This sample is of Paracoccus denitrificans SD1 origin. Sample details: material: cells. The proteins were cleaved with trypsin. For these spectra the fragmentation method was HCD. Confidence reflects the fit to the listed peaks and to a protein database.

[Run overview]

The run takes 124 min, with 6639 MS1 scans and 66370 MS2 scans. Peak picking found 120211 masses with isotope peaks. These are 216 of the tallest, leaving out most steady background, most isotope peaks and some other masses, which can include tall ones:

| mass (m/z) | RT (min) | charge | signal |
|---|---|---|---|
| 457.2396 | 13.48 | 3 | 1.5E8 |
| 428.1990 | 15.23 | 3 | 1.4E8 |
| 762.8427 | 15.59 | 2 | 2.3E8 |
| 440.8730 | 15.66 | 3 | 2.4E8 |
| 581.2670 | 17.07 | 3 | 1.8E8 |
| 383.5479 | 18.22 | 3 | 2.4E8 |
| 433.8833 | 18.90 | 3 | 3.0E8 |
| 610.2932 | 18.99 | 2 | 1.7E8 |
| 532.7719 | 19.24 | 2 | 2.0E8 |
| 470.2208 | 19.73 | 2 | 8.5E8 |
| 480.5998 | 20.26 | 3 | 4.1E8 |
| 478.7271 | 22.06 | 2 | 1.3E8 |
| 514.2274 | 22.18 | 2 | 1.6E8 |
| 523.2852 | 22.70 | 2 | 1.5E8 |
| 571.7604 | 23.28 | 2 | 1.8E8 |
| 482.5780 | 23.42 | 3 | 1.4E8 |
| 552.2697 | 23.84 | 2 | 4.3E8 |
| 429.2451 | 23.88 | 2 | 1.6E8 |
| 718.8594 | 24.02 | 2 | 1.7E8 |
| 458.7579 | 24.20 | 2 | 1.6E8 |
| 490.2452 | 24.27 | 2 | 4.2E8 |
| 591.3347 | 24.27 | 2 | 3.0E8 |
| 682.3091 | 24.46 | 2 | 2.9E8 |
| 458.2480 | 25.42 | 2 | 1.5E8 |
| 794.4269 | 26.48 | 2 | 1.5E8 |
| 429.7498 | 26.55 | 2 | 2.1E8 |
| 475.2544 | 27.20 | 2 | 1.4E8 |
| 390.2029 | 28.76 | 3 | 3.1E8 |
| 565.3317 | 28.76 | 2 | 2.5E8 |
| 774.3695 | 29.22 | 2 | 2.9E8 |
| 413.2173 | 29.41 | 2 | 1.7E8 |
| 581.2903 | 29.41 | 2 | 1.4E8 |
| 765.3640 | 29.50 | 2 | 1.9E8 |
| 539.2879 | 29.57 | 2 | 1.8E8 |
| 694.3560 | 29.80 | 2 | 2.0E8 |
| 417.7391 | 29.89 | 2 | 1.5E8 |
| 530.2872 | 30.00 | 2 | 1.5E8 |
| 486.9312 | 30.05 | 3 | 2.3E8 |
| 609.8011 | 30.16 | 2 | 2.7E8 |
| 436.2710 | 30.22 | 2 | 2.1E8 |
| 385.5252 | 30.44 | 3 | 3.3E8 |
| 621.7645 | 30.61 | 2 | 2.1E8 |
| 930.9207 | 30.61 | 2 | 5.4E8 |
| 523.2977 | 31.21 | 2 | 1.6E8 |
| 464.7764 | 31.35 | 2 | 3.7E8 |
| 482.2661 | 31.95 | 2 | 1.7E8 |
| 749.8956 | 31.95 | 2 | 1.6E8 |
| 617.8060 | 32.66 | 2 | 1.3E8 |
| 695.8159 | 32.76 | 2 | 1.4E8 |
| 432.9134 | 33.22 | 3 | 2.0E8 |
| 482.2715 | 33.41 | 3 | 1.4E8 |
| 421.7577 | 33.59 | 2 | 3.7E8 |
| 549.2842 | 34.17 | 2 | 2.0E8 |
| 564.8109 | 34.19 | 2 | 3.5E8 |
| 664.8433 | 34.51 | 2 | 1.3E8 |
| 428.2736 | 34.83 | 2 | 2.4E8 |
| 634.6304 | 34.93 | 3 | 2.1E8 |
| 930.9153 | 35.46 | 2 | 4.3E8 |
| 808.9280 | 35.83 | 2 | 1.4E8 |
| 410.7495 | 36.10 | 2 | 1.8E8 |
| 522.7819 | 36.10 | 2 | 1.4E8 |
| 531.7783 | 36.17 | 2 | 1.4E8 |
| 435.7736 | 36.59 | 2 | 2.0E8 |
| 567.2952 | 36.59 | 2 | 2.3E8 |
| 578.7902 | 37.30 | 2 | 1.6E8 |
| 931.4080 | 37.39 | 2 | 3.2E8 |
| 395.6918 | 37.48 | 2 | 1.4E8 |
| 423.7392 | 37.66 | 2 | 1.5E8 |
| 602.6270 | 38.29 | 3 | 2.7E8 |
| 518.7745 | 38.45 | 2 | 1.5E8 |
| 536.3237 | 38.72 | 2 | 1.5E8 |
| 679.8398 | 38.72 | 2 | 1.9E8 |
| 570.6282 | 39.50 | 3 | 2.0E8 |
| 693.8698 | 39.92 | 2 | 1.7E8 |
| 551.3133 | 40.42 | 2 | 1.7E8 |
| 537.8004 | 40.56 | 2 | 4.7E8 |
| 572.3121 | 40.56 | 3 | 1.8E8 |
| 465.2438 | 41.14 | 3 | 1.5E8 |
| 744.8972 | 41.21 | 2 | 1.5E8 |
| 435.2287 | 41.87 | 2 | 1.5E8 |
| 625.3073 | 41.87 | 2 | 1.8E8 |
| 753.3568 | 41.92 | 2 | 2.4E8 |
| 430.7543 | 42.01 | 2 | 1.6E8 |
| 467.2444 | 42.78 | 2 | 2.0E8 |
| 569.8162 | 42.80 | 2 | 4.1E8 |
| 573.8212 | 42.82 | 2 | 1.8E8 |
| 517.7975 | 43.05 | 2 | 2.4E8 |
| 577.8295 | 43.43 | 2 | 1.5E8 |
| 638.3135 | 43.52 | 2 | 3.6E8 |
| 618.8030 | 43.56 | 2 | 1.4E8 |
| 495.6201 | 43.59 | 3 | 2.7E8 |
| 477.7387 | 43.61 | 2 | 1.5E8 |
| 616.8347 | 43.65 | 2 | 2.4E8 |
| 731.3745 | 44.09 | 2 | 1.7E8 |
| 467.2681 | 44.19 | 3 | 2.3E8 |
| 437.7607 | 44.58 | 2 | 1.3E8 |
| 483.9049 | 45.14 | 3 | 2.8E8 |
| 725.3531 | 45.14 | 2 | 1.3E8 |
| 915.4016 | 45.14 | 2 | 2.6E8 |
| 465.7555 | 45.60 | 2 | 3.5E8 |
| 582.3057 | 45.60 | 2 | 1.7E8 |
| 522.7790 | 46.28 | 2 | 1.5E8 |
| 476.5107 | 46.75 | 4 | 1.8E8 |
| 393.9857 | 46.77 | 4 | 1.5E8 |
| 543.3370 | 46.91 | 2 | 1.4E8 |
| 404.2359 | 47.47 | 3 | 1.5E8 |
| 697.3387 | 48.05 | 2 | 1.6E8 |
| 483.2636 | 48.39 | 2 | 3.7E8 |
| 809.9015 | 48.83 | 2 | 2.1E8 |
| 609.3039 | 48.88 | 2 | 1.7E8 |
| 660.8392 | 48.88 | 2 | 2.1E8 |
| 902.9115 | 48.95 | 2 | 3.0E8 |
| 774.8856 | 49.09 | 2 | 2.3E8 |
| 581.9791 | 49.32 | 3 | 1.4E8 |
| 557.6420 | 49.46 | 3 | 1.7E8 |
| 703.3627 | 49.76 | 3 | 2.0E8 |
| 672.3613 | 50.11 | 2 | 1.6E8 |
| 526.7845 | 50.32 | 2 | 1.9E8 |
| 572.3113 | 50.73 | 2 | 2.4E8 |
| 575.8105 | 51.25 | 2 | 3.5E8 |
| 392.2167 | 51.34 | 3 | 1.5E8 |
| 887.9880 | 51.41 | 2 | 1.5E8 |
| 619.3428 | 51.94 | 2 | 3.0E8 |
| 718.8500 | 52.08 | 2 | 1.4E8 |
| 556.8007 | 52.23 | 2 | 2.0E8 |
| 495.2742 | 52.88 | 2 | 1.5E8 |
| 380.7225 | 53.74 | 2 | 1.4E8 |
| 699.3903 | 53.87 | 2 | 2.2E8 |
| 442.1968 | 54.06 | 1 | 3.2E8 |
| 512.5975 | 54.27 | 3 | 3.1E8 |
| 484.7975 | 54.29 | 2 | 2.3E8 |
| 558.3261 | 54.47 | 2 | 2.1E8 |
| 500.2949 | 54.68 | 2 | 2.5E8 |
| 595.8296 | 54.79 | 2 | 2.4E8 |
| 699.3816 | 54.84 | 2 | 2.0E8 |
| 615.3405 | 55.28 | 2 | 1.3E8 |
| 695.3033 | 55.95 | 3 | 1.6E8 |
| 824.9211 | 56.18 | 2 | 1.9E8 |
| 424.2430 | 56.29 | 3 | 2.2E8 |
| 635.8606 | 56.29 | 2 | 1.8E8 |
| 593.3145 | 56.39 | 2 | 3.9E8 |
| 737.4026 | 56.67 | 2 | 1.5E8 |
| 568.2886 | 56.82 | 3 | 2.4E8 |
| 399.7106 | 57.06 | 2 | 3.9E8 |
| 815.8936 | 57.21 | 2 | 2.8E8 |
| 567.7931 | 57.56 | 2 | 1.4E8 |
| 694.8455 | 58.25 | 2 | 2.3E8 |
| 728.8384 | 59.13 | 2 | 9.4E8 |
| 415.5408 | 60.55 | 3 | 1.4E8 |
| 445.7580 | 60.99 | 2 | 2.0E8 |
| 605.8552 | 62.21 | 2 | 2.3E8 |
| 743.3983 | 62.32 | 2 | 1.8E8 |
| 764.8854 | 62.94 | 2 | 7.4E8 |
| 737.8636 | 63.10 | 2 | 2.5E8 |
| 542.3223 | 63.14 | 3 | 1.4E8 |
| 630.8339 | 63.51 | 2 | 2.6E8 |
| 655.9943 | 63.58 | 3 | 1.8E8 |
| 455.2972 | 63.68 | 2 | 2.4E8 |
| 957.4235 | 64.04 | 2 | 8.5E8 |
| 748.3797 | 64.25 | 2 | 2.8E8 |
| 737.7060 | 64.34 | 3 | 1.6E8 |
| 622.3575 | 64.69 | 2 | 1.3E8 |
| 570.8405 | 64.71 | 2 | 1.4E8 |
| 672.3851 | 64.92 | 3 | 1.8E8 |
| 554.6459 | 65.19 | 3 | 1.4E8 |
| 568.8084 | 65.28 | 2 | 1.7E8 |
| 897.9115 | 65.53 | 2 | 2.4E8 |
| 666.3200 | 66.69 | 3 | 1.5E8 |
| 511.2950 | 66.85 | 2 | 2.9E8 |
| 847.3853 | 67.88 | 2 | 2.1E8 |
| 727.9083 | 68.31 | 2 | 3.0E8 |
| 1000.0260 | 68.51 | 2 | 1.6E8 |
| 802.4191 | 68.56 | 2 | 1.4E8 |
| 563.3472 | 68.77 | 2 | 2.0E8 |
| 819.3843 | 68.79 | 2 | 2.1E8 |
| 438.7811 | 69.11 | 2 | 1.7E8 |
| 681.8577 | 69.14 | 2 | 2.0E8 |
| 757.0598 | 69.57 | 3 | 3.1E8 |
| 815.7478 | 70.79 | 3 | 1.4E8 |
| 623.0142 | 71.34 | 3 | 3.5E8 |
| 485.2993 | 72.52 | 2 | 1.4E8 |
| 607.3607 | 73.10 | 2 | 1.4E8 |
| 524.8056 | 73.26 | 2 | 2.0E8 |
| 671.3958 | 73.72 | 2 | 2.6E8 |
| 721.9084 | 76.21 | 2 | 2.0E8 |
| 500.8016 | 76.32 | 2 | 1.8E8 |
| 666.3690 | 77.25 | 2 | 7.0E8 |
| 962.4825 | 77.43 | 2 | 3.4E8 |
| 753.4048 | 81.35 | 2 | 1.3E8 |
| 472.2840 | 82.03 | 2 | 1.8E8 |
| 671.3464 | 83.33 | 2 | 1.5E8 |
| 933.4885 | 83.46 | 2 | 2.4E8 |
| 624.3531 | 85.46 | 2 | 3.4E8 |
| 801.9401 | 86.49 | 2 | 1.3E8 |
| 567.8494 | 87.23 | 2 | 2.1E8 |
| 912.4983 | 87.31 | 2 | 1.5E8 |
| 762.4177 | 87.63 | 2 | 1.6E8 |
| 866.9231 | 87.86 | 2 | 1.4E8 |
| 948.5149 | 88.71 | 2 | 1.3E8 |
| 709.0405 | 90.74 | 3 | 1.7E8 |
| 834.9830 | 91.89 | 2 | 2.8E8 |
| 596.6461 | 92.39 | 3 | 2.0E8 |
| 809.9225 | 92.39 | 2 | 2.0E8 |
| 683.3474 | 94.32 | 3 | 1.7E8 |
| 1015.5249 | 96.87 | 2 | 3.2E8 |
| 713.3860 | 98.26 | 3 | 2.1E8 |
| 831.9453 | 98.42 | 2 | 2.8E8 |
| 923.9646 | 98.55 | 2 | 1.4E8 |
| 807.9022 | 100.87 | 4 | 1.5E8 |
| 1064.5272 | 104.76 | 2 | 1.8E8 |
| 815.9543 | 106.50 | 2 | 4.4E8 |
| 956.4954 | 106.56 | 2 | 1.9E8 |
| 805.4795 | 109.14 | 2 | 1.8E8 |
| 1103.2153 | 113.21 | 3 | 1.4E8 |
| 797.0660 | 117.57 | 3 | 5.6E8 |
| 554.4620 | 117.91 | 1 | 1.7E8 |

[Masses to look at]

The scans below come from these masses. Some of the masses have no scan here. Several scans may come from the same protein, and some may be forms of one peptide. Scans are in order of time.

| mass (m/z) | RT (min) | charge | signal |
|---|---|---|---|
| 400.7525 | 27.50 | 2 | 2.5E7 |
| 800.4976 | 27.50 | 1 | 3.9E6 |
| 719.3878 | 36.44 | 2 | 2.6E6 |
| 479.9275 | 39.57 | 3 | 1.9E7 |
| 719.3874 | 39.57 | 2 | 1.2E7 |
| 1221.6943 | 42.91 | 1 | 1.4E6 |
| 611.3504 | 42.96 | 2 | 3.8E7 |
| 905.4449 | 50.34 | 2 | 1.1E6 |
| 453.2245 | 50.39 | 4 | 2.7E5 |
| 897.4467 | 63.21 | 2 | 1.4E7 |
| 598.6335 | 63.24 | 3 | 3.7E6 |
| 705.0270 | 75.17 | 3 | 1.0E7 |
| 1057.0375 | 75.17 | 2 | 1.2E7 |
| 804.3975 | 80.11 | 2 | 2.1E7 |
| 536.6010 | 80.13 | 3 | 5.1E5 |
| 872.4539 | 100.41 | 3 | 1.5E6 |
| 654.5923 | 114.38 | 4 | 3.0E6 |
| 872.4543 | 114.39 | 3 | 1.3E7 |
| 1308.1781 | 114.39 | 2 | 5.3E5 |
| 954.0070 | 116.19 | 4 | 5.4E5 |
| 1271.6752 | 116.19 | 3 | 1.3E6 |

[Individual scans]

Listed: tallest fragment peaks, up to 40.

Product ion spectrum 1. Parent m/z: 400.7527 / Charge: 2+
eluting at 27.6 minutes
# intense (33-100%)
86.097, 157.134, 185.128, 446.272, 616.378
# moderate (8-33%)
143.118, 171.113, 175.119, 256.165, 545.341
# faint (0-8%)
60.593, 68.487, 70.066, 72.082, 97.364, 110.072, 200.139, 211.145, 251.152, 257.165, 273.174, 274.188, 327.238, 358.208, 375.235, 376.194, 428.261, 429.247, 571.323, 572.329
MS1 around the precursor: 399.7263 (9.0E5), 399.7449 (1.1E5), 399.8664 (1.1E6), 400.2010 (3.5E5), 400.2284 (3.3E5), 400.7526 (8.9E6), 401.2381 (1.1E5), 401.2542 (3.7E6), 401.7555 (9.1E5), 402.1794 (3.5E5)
Peaks accounted for: 175.119: y1, 274.188: y2, 375.235: y3, 446.272: y4, 545.341: y5, 273.174: y5 2+, 616.378: y6, 185.128: b2, 256.165: b3, 358.208: y3-NH3, 428.261: y4-H2O, 429.247: y4-NH3, 157.134: a2, 143.118: internal AV-CO, 171.113: internal AV, 72.082: imm(V), 86.097: imm(L/I)
Leading candidate: ALAVATVR
Estimated confidence: secure
From: Amino acid/amide ABC transporter substrate-binding protein, HAAT family (Pden_3957, A1B929)

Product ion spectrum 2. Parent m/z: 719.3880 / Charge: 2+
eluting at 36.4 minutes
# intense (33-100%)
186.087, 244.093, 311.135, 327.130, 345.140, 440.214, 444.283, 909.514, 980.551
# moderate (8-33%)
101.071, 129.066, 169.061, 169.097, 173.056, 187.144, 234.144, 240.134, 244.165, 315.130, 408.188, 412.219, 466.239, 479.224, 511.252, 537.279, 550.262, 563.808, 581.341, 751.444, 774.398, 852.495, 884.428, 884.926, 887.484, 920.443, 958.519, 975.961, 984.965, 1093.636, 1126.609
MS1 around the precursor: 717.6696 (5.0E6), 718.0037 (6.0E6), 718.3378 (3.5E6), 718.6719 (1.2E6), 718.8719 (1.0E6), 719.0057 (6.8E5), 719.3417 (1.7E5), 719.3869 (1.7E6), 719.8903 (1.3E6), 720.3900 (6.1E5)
Peaks accounted for: 234.144: y2, 444.283: y4, 581.341: y5, 751.444: y7, 852.495: y8, 909.514: y9, 980.551: y10, 1093.636: y11, 173.056: b2, 244.093: b3, 345.140: b4, 327.130: b4-H2O, 440.214: b5-H2O, 511.252: b6-H2O, 101.071: internal GA-CO, 129.066: internal GA
Leading candidate: N[Deamidated]GATLAGTAVHPLSK
Estimated confidence: secure
From: Amino acid/amide ABC transporter substrate-binding protein, HAAT family (Pden_3957, A1B929)

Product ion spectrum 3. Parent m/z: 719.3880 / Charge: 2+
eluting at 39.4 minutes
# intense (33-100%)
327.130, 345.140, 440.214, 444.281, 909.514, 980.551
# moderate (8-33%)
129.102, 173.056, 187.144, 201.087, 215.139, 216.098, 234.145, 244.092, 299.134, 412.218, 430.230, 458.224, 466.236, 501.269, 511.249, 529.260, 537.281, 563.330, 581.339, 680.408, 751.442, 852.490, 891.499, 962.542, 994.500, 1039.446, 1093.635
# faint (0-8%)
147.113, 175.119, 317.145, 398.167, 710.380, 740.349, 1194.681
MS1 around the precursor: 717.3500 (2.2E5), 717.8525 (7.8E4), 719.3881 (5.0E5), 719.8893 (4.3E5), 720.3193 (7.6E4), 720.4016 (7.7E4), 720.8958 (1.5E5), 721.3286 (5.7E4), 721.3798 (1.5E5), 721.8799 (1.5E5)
Same precursor as scan 2, but 3 min later. Recurring here: that scan's y2, y4, y5, y7, y8, y9, y10 and y11.
Peaks accounted for: 147.113: y1, 234.145: y2, 444.281: y4, 581.339: y5, 680.408: y6, 751.442: y7, 852.490: y8, 909.514: y9, 980.551: y10, 1093.635: y11, 1194.681: y12, 173.056: b2, 244.092: b3, 345.140: b4, 458.224: b5, 529.260: b6, 994.500: b11, 129.102: y1-H2O, 563.330: y5-H2O, 891.499: y9-H2O, 962.542: y10-H2O, 327.130: b4-H2O, 440.214: b5-H2O, 511.249: b6-H2O, 740.349: b9-H2O, 216.098: a3, 317.145: a4, 430.230: a5, 501.269: a6, 710.380: prec-H2O 2+, 187.144: internal TL-CO, 215.139: internal TL
Leading candidate: N[Deamidated]GATLAGTAVHPLSK
Estimated confidence: secure
From: Amino acid/amide ABC transporter substrate-binding protein, HAAT family (Pden_3957, A1B929)

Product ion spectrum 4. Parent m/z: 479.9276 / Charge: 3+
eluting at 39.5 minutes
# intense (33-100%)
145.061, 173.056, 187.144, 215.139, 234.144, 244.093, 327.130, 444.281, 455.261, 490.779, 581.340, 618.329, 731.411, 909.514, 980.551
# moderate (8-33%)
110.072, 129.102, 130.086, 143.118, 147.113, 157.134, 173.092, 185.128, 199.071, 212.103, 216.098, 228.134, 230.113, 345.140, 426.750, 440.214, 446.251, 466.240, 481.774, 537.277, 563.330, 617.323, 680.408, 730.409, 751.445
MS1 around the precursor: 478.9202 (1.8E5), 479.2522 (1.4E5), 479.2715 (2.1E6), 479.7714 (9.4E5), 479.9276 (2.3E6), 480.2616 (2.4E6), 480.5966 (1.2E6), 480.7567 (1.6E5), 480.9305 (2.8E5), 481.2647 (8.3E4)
Same neutral mass as scan 2, in a different charge state, but 3 min later. Shared peaks include that scan's b3, b4, y2, y4, y5, y7, y9 and y10.
Peaks accounted for: 147.113: y1, 234.144: y2, 444.281: y4, 581.340: y5, 680.408: y6, 751.445: y7, 426.750: y8 2+, 909.514: y9, 455.261: y9 2+, 980.551: y10, 490.779: y10 2+, 173.056: b2, 244.093: b3, 345.140: b4, 129.102: y1-H2O, 130.086: y1-NH3, 563.330: y5-H2O, 446.251: y9-H2O 2+, 481.774: y10-H2O 2+, 327.130: b4-H2O, 440.214: b5-H2O, 537.277: b12-H2O 2+, 145.061: a2, 216.098: a3, 157.134: internal LA-CO, 173.092: internal AT, 185.128: internal LA, 187.144: internal TL-CO, 212.103: internal GAT-H2O, 215.139: internal TL, 230.113: internal GAT, 110.072: imm(H)
Leading candidate: N[Deamidated]GATLAGTAVHPLSK
Estimated confidence: secure
From: Amino acid/amide ABC transporter substrate-binding protein, HAAT family (Pden_3957, A1B929)

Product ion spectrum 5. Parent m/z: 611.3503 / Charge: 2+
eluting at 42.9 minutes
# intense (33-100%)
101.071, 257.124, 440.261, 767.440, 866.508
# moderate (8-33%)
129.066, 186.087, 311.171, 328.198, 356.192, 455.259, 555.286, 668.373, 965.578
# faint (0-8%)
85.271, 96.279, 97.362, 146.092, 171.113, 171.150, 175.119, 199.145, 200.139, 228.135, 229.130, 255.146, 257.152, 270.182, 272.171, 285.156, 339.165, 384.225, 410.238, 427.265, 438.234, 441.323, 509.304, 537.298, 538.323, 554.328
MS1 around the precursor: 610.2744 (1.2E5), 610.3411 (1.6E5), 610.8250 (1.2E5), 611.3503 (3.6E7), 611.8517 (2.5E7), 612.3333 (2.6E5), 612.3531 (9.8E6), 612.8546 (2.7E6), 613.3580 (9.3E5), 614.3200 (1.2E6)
Peaks accounted for: 175.119: y1, 272.171: y2, 440.261: y4, 555.286: y5, 668.373: y6, 767.440: y7, 384.225: y7 2+, 866.508: y8, 965.578: y9, 129.066: b2, 257.124: b3, 356.192: b4, 455.259: b5, 554.328: b6, 255.146: y2-NH3, 339.165: b4-NH3, 438.234: b5-NH3, 537.298: b6-NH3, 101.071: a2, 229.130: a3, 328.198: a4, 427.265: a5, 171.150: internal VV-CO, 186.087: internal GQ, 199.145: internal VV, 200.139: internal QV-CO, 228.135: internal QV, 285.156: internal GQV
Leading candidate: AGQVVVLDPAPR
Estimated confidence: secure
From: Amino acid/amide ABC transporter substrate-binding protein, HAAT family (Pden_3957, A1B929)

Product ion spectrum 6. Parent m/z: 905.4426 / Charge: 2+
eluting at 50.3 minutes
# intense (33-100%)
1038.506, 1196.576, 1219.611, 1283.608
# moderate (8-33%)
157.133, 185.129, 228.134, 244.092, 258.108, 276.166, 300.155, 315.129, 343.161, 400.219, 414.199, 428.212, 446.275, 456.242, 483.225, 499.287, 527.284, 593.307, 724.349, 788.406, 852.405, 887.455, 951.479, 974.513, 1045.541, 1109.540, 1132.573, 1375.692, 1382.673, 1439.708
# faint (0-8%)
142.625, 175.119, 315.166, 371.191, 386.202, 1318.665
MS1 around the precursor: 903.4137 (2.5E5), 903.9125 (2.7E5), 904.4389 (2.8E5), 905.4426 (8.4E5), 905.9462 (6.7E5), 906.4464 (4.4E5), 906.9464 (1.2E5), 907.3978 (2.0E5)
Peaks accounted for: 175.119: y1, 276.166: y2, 446.275: y4, 593.307: y5, 724.349: y6, 852.405: y7, 951.479: y8, 1038.506: y9, 1109.540: y10, 1196.576: y11, 1283.608: y12, 1382.673: y13, 1439.708: y14, 185.129: b2, 300.155: b3, 371.191: b4, 428.212: b5, 527.284: b6, 788.406: y7-CH4SO, 974.513: y9-CH4SO, 1045.541: y10-CH4SO, 1132.573: y11-CH4SO, 1219.611: y12-CH4SO, 1375.692: y14-CH4SO, 157.133: a2, 400.219: a5, 499.287: a6, 228.134: internal VQ, 244.092: internal DAG, 258.108: internal ADA, 315.129: internal ADAG, 315.166: internal SVQ, 343.161: internal DAGV, 386.202: internal ASVQ
Leading candidate: LADAGVSSASVQMM[Oxidation]GLTR
Estimated confidence: probable
From: Amino acid/amide ABC transporter substrate-binding protein, HAAT family (Pden_3957, A1B929)

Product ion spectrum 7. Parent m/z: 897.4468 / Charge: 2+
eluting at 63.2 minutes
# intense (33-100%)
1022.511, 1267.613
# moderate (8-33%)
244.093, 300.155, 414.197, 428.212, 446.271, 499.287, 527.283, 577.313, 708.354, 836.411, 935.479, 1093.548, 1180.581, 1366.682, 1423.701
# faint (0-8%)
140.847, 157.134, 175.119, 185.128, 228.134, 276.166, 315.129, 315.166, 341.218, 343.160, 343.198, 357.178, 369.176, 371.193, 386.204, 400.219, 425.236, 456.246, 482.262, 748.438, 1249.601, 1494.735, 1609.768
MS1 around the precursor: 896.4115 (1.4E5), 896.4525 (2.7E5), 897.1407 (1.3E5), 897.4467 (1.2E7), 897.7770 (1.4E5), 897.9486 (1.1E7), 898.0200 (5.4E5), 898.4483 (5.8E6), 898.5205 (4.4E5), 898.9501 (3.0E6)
Compared with scan 6, this peptide measures about 15.99 Da lighter. Shared peaks include that scan's b2, b3, b4, b5, b6, y1, y2 and y4. Shifted by that mass: that scan's y5 to 577.313, y6 to 708.354, y7 to 836.411, y8 to 935.479, y9 to 1022.511.
Peaks accounted for: 175.119: y1, 276.166: y2, 446.271: y4, 577.313: y5, 708.354: y6, 836.411: y7, 935.479: y8, 1022.511: y9, 1093.548: y10, 1180.581: y11, 1267.613: y12, 1366.682: y13, 1423.701: y14, 1494.735: y15, 1609.768: y16, 185.128: b2, 300.155: b3, 371.193: b4, 428.212: b5, 527.283: b6, 1249.601: y12-H2O, 157.134: a2, 343.198: a4, 400.219: a5, 499.287: a6, 228.134: internal VQ, 244.093: internal DAG, 315.129: internal ADAG, 315.166: internal SVQ, 343.160: internal DAGV, 386.204: internal ASVQ
Leading candidate: LADAGVSSASVQMMGLTR
Estimated confidence: secure
From: Amino acid/amide ABC transporter substrate-binding protein, HAAT family (Pden_3957, A1B929)

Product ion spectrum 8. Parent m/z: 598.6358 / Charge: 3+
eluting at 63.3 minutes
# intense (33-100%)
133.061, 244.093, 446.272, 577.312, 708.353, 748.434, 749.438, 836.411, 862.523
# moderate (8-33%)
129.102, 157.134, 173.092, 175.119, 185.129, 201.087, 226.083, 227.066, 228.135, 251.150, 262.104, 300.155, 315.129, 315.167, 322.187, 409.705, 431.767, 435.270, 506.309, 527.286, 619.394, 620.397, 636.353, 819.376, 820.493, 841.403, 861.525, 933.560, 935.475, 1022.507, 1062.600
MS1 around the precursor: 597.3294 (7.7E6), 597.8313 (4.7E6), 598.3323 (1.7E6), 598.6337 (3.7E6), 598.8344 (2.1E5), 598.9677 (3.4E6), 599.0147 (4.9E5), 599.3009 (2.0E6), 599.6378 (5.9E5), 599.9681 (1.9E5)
Same neutral mass as scan 7, at another charge and at about the same time. Shared peaks include scan 7's b6, y1, y4, y5, y6, y7, y8 and y9.
Peaks accounted for: 175.119: y1, 446.272: y4, 577.312: y5, 708.353: y6, 836.411: y7, 935.475: y8, 1022.507: y9, 185.129: b2, 300.155: b3, 527.286: b6, 409.705: y7-H2O 2+, 841.403: b10-H2O, 157.134: a2, 228.135: internal AGV, 244.093: internal DAG, 315.129: internal ADAG, 315.167: internal SVQ
Leading candidate: LADAGVSSASVQMMGLTR
Estimated confidence: secure
From: Amino acid/amide ABC transporter substrate-binding protein, HAAT family (Pden_3957, A1B929)
Probable co-eluting peptide: IHALALELAEN, 2+, precursor 597.33. Ions: 133.061: y1, 251.150: b2, 262.104: y2, 322.187: b3, 435.270: b4, 506.309: b5, 619.394: b6, 748.434: b7

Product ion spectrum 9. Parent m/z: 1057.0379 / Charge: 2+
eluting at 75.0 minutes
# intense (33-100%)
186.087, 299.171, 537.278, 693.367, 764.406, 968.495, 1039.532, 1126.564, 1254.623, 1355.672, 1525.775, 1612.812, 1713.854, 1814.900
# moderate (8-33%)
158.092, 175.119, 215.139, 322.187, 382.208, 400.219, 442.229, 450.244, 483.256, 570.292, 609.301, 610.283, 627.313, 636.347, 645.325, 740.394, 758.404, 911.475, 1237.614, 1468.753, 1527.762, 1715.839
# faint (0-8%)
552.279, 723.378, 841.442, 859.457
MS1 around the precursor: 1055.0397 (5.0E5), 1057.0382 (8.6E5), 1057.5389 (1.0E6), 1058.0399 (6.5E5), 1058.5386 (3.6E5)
Peaks accounted for: 175.119: y1, 322.187: y2, 450.244: y4, 537.278: y5, 636.347: y6, 693.367: y7, 764.406: y8, 911.475: y9, 968.495: y10, 1039.532: y11, 1126.564: y12, 1254.623: y13, 1355.672: y14, 1468.753: y15, 1525.775: y16, 1612.812: y17, 1713.854: y18, 1814.900: y19, 186.087: b2, 299.171: b3, 400.219: b4, 645.325: b7, 758.404: b8, 859.457: b9, 382.208: b4-H2O, 483.256: b5-H2O, 570.292: b6-H2O, 627.313: b7-H2O, 740.394: b8-H2O, 841.442: b9-H2O, 158.092: a2, 215.139: internal LT
Leading candidate: NALTTSGLTQSAGFAGVSGAFR
Estimated confidence: secure
From: Amino acid/amide ABC transporter substrate-binding protein, HAAT family (Pden_3957, A1B929)

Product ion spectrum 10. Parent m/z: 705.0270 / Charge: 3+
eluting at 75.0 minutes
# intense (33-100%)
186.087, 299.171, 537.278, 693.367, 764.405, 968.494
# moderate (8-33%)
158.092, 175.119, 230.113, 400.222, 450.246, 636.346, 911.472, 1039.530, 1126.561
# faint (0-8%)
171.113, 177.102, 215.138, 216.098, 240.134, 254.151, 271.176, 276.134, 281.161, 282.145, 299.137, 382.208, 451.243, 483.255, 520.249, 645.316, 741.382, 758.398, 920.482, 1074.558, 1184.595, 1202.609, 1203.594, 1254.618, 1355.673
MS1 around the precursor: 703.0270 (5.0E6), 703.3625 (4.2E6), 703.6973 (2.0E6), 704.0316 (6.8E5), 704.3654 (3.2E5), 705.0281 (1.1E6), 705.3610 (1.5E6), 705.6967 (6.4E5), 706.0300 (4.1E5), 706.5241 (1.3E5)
The same neutral mass as scan 9, in a different charge state and at about the same time. Recurring here: scan 9's y7, y8, y9, y10, y11, y12, y13 and y14.
Peaks accounted for: 175.119: y1, 450.246: y4, 537.278: y5, 636.346: y6, 693.367: y7, 764.405: y8, 911.472: y9, 968.494: y10, 1039.530: y11, 1126.561: y12, 1254.618: y13, 1355.673: y14, 186.087: b2, 299.171: b3, 400.222: b4, 645.316: b7, 758.398: b8, 1202.609: b13, 520.249: y5-NH3, 281.161: b3-H2O, 282.145: b3-NH3, 382.208: b4-H2O, 483.255: b5-H2O, 741.382: b8-NH3, 1184.595: b13-H2O, 158.092: a2, 271.176: a3, 171.113: internal GL, 215.138: internal LT, 216.098: internal QS, 230.113: internal TQ, 276.134: internal AGF
Leading candidate: NALTTSGLTQSAGFAGVSGAFR
Estimated confidence: secure
From: Amino acid/amide ABC transporter substrate-binding protein, HAAT family (Pden_3957, A1B929)

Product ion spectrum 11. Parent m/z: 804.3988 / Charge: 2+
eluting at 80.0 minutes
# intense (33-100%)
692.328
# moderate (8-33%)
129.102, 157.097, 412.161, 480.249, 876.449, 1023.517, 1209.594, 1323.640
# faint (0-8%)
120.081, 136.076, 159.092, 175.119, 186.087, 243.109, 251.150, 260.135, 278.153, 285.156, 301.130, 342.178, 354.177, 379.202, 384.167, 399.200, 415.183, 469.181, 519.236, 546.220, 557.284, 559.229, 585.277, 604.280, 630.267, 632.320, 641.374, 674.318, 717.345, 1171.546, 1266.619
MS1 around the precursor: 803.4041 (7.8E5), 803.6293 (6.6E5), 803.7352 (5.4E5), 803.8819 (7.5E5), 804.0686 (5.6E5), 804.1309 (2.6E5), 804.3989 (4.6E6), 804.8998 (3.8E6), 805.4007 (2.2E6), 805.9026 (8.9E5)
Peaks accounted for: 278.153: y2, 379.202: y3, 480.249: y4, 692.328: y6, 876.449: y8, 1023.517: y9, 1209.594: y10, 1266.619: y11, 1323.640: y12, 157.097: b2, 285.156: b3, 342.178: b4, 399.200: b5, 585.277: b6, 674.318: y6-H2O, 717.345: y13-H2O 2+, 129.102: a2, 557.284: a6, 186.087: internal QG, 243.109: internal QGG, 301.130: internal GGW, 415.183: internal PDTT, 546.220: internal PDTTM, 120.081: imm(F), 159.092: imm(W)
Leading candidate: GVQGGWFAIPDTTMK
Estimated confidence: secure
From: Amino acid/amide ABC transporter substrate-binding protein, HAAT family (Pden_3957, A1B929)

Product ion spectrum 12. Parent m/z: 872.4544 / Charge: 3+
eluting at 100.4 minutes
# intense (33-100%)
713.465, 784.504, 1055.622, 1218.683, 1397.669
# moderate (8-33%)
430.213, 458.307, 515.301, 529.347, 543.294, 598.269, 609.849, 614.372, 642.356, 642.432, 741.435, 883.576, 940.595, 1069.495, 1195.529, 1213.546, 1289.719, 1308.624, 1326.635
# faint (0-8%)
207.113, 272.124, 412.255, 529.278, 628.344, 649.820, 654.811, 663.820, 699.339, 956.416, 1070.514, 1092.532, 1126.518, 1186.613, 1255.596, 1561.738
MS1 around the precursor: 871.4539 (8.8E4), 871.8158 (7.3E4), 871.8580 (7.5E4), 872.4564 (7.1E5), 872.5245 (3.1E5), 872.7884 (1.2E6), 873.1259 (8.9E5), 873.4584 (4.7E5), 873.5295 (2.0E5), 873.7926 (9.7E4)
Peaks accounted for: 458.307: y4, 529.347: y5, 642.432: y6, 713.465: y7, 784.504: y8, 883.576: y9, 940.595: y10, 1055.622: y11, 1218.683: y12, 609.849: y12 2+, 1289.719: y13, 956.416: b9, 1069.495: b10, 1126.518: b11, 1213.546: b12, 1326.635: b13, 663.820: b13 2+, 1397.669: b14, 699.339: b14 2+, 1195.529: b12-H2O, 598.269: b12-H2O 2+, 1308.624: b13-H2O, 654.811: b13-H2O 2+, 1070.514: b22-H2O 2+, 272.124: internal DGV
Leading candidate: AAYGETPHELGSLAYDGVAAIAALVR
Estimated confidence: secure
From: Amino acid/amide ABC transporter substrate-binding protein, HAAT family (Pden_3957, A1B929)

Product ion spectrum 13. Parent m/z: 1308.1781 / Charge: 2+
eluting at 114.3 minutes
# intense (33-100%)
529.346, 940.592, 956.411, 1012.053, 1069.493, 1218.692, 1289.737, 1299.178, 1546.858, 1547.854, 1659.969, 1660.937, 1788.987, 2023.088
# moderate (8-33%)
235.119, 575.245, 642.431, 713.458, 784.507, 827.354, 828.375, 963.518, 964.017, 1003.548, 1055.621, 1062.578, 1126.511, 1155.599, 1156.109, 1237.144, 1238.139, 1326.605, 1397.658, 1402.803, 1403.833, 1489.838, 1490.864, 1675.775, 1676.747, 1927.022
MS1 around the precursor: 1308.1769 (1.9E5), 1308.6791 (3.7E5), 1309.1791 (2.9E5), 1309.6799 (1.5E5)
The same neutral mass as scan 12, in a different charge state, but 14 min later. Shared peaks include that scan's y5, y6, y7, y8, y10, y11, y12 and y13.
Peaks accounted for: 529.346: y5, 642.431: y6, 713.458: y7, 784.507: y8, 940.592: y10, 1055.621: y11, 1218.692: y12, 1289.737: y13, 1402.803: y14, 1489.838: y15, 1546.858: y16, 1659.969: y17, 1788.987: y18, 963.518: y19 2+, 2023.088: y20, 1012.053: y20 2+, 1062.578: y21 2+, 1155.599: y23 2+, 1237.144: y24 2+, 956.411: b9, 1069.493: b10, 1126.511: b11, 1397.658: b14, 1675.775: b16, 1003.548: y20-NH3 2+, 575.245: b6-H2O, 1299.178: prec-H2O 2+, 235.119: internal PH, 1547.854: y16 iso1
Leading candidate: AAYGETPHELGSLAYDGVAAIAALVR
Estimated confidence: secure
From: Amino acid/amide ABC transporter substrate-binding protein, HAAT family (Pden_3957, A1B929)

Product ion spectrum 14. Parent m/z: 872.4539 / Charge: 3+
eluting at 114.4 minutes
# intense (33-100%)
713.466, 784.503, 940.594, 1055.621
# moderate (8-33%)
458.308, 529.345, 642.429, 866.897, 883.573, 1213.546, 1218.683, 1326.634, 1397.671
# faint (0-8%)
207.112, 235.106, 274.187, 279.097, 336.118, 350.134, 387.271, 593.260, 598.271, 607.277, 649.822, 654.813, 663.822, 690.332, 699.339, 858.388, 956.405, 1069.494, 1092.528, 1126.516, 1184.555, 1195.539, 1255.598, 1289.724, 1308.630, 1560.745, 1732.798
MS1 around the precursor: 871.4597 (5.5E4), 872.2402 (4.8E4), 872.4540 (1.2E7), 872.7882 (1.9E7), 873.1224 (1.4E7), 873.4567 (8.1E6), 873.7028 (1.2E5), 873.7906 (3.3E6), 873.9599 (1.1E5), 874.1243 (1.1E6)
Same precursor as scan 12, but 14 min later. Shared peaks include that scan's y6, y7, y8, y9, y10, y11, y12 and y13.
Peaks accounted for: 274.187: y2, 387.271: y3, 458.308: y4, 529.345: y5, 642.429: y6, 713.466: y7, 784.503: y8, 883.573: y9, 940.594: y10, 1055.621: y11, 1218.683: y12, 1289.724: y13, 593.260: b6, 956.405: b9, 1069.494: b10, 1126.516: b11, 1213.546: b12, 607.277: b12 2+, 1326.634: b13, 663.822: b13 2+, 1397.671: b14, 699.339: b14 2+, 1560.745: b15, 866.897: b17 2+, 1195.539: b12-H2O, 598.271: b12-H2O 2+, 1308.630: b13-H2O, 654.813: b13-H2O 2+, 690.332: b14-H2O 2+, 207.112: internal AY-CO, 235.106: internal AY, 279.097: internal YD, 336.118: internal YDG, 350.134: internal YGE
Leading candidate: AAYGETPHELGSLAYDGVAAIAALVR
Estimated confidence: secure
From: Amino acid/amide ABC transporter substrate-binding protein, HAAT family (Pden_3957, A1B929)

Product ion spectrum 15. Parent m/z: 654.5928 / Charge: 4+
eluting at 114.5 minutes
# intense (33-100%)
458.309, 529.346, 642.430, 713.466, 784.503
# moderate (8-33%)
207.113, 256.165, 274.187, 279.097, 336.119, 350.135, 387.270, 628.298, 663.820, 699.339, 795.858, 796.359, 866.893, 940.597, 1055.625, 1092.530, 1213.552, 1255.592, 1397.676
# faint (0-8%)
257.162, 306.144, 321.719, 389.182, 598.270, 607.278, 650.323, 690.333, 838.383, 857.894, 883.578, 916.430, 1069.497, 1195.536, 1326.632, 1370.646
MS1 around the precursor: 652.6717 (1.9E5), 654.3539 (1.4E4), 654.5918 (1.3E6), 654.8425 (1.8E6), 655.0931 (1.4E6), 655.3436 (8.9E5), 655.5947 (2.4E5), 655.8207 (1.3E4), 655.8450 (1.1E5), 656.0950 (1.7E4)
The same neutral mass as scan 13, in a different charge state and at about the same time. The peaks in common include that scan's b10, b14, y5, y6, y7, y8, y10 and y11.
Peaks accounted for: 274.187: y2, 387.270: y3, 458.309: y4, 529.346: y5, 642.430: y6, 321.719: y6 2+, 713.466: y7, 784.503: y8, 883.578: y9, 940.597: y10, 1055.625: y11, 306.144: b3, 1069.497: b10, 1213.552: b12, 607.278: b12 2+, 1326.632: b13, 663.820: b13 2+, 1397.676: b14, 699.339: b14 2+, 838.383: b16 2+, 866.893: b17 2+, 916.430: b18 2+, 257.162: y2-NH3, 1195.536: b12-H2O, 598.270: b12-H2O 2+, 690.333: b14-H2O 2+, 857.894: b17-H2O 2+, 256.165: internal AAI, 279.097: internal YD, 336.119: internal YDG, 350.135: internal YGE
Leading candidate: AAYGETPHELGSLAYDGVAAIAALVR
Estimated confidence: secure
From: Amino acid/amide ABC transporter substrate-binding protein, HAAT family (Pden_3957, A1B929)

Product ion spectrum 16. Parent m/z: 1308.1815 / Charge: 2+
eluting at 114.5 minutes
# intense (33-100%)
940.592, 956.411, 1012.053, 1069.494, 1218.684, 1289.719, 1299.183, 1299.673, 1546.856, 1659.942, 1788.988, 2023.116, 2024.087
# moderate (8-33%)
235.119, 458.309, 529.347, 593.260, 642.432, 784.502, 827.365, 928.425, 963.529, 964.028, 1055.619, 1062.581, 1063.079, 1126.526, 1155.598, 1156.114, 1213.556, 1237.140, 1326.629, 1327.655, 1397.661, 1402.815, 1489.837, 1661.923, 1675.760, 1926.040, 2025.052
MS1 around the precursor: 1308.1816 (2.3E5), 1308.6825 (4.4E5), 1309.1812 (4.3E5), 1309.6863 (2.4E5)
The same neutral mass as scan 15, at another charge and at about the same time. Recurring here: scan 15's b13, b14, y4, y5, y6, y8, y10 and y11.
Peaks accounted for: 458.309: y4, 529.347: y5, 642.432: y6, 784.502: y8, 940.592: y10, 1055.619: y11, 1218.684: y12, 1289.719: y13, 1402.815: y14, 1489.837: y15, 1546.856: y16, 1659.942: y17, 1788.988: y18, 1926.040: y19, 963.529: y19 2+, 2023.116: y20, 1012.053: y20 2+, 1062.581: y21 2+, 1155.598: y23 2+, 1237.140: y24 2+, 593.260: b6, 827.365: b8, 956.411: b9, 1069.494: b10, 1126.526: b11, 1213.556: b12, 1326.629: b13, 1397.661: b14, 1675.760: b16, 1299.183: prec-H2O 2+, 1299.673: prec-NH3 2+, 235.119: internal PH, 964.028: y19 2+ iso1, 1063.079: y21 2+ iso1
Leading candidate: AAYGETPHELGSLAYDGVAAIAALVR
Estimated confidence: secure
From: Amino acid/amide ABC transporter substrate-binding protein, HAAT family (Pden_3957, A1B929)

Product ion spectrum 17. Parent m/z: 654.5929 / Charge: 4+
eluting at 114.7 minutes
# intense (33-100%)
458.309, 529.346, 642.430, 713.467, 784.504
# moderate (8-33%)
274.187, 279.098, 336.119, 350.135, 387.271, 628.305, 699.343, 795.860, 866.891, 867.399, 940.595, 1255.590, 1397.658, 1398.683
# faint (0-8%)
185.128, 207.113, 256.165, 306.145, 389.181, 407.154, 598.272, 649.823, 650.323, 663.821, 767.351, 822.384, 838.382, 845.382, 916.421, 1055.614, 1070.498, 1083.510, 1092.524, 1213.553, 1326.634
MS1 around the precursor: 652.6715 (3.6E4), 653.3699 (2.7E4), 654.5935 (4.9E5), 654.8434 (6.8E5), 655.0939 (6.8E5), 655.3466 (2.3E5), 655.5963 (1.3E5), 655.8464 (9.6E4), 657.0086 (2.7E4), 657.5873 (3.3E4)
Same precursor as scan 15 and at about the same time. Shared peaks include that scan's y3, y4, y5, y6, y7, y8, y10 and y11.
Peaks accounted for: 274.187: y2, 387.271: y3, 458.309: y4, 529.346: y5, 642.430: y6, 713.467: y7, 784.504: y8, 940.595: y10, 1055.614: y11, 306.145: b3, 1213.553: b12, 1326.634: b13, 663.821: b13 2+, 1397.658: b14, 699.343: b14 2+, 838.382: b16 2+, 866.891: b17 2+, 916.421: b18 2+, 598.272: b12-H2O 2+, 185.128: internal LA, 256.165: internal AAI, 279.098: internal YD, 336.119: internal YDG, 350.135: internal YGE, 407.154: internal AYDG, 867.399: b17 2+ iso1
Leading candidate: AAYGETPHELGSLAYDGVAAIAALVR
Estimated confidence: secure
From: Amino acid/amide ABC transporter substrate-binding protein, HAAT family (Pden_3957, A1B929)

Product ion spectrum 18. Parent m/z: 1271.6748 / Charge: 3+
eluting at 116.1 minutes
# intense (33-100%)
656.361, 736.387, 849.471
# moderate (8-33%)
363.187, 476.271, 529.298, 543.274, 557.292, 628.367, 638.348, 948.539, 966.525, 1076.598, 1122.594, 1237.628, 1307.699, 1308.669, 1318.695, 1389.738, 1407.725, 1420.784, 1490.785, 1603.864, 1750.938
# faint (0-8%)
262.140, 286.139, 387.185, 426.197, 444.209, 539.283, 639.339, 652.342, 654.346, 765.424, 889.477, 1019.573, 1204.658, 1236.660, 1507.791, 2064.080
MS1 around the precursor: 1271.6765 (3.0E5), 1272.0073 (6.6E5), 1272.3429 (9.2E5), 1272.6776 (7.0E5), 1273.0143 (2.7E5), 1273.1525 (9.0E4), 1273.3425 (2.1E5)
Peaks accounted for: 262.140: y2, 363.187: y3, 476.271: y4, 639.339: y5, 736.387: y6, 849.471: y7, 948.539: y8, 1019.573: y9, 1076.598: y10, 1204.658: y11, 1318.695: y12, 1389.738: y13, 1490.785: y14, 1603.864: y15, 1750.938: y16, 387.185: b4, 444.209: b5, 557.292: b6, 656.361: b7, 966.525: b10, 1236.660: b13, 1307.699: b14, 1420.784: b15, 426.197: b5-H2O, 539.283: b6-H2O, 638.348: b7-H2O, 529.298: a6, 628.367: a7, 286.139: internal GID
Leading candidate: TGIDGIVPNVAQAALSGNVDAVFLTANQGAVLPYLTDK
Estimated confidence: secure
From: Amino acid/amide ABC transporter substrate-binding protein, HAAT family (Pden_3957, A1B929)

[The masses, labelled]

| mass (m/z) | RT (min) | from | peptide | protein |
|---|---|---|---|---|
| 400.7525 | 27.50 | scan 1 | ALAVATVR | Amino acid/amide ABC transporter substrate-binding protein, HAAT family (A1B929) |
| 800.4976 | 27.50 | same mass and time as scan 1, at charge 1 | ALAVATVR | Amino acid/amide ABC transporter substrate-binding protein, HAAT family (A1B929) |
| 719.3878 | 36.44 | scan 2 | N[Deamidated]GATLAGTAVHPLSK | Amino acid/amide ABC transporter substrate-binding protein, HAAT family (A1B929) |
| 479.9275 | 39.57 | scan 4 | N[Deamidated]GATLAGTAVHPLSK | Amino acid/amide ABC transporter substrate-binding protein, HAAT family (A1B929) |
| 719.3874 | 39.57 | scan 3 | N[Deamidated]GATLAGTAVHPLSK | Amino acid/amide ABC transporter substrate-binding protein, HAAT family (A1B929) |
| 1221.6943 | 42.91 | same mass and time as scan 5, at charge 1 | AGQVVVLDPAPR | Amino acid/amide ABC transporter substrate-binding protein, HAAT family (A1B929) |
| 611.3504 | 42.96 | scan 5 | AGQVVVLDPAPR | Amino acid/amide ABC transporter substrate-binding protein, HAAT family (A1B929) |
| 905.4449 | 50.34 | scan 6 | LADAGVSSASVQMM[Oxidation]GLTR | Amino acid/amide ABC transporter substrate-binding protein, HAAT family (A1B929) |
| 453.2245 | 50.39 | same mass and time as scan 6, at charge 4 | LADAGVSSASVQMM[Oxidation]GLTR | Amino acid/amide ABC transporter substrate-binding protein, HAAT family (A1B929) |
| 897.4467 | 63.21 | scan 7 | LADAGVSSASVQMMGLTR | Amino acid/amide ABC transporter substrate-binding protein, HAAT family (A1B929) |
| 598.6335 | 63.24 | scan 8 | LADAGVSSASVQMMGLTR | Amino acid/amide ABC transporter substrate-binding protein, HAAT family (A1B929) |
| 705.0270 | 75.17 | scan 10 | NALTTSGLTQSAGFAGVSGAFR | Amino acid/amide ABC transporter substrate-binding protein, HAAT family (A1B929) |
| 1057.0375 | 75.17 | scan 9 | NALTTSGLTQSAGFAGVSGAFR | Amino acid/amide ABC transporter substrate-binding protein, HAAT family (A1B929) |
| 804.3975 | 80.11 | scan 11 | GVQGGWFAIPDTTMK | Amino acid/amide ABC transporter substrate-binding protein, HAAT family (A1B929) |
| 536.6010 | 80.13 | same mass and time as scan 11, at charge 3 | GVQGGWFAIPDTTMK | Amino acid/amide ABC transporter substrate-binding protein, HAAT family (A1B929) |
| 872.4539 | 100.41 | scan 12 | AAYGETPHELGSLAYDGVAAIAALVR | Amino acid/amide ABC transporter substrate-binding protein, HAAT family (A1B929) |
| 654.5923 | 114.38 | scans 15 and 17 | AAYGETPHELGSLAYDGVAAIAALVR | Amino acid/amide ABC transporter substrate-binding protein, HAAT family (A1B929) |
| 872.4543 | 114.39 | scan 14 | AAYGETPHELGSLAYDGVAAIAALVR | Amino acid/amide ABC transporter substrate-binding protein, HAAT family (A1B929) |
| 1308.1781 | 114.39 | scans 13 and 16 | AAYGETPHELGSLAYDGVAAIAALVR | Amino acid/amide ABC transporter substrate-binding protein, HAAT family (A1B929) |
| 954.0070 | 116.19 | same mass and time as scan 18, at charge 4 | TGIDGIVPNVAQAALSGNVDAVFLTANQGAVLPYLTDK | Amino acid/amide ABC transporter substrate-binding protein, HAAT family (A1B929) |
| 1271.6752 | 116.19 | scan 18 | TGIDGIVPNVAQAALSGNVDAVFLTANQGAVLPYLTDK | Amino acid/amide ABC transporter substrate-binding protein, HAAT family (A1B929) |

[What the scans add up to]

- Scans 1, 2, 3, 4, 5, 6, 7, 8, 9, 10, 11, 12, 13, 14, 15, 16, 17 and 18: 8 peptides of Amino acid/amide ABC transporter substrate-binding protein, HAAT family (Pden_3957, A1B929). These scans cover residues 208-278, 290-304, 313-338, 343-364 and 374-393 of its 400 residues.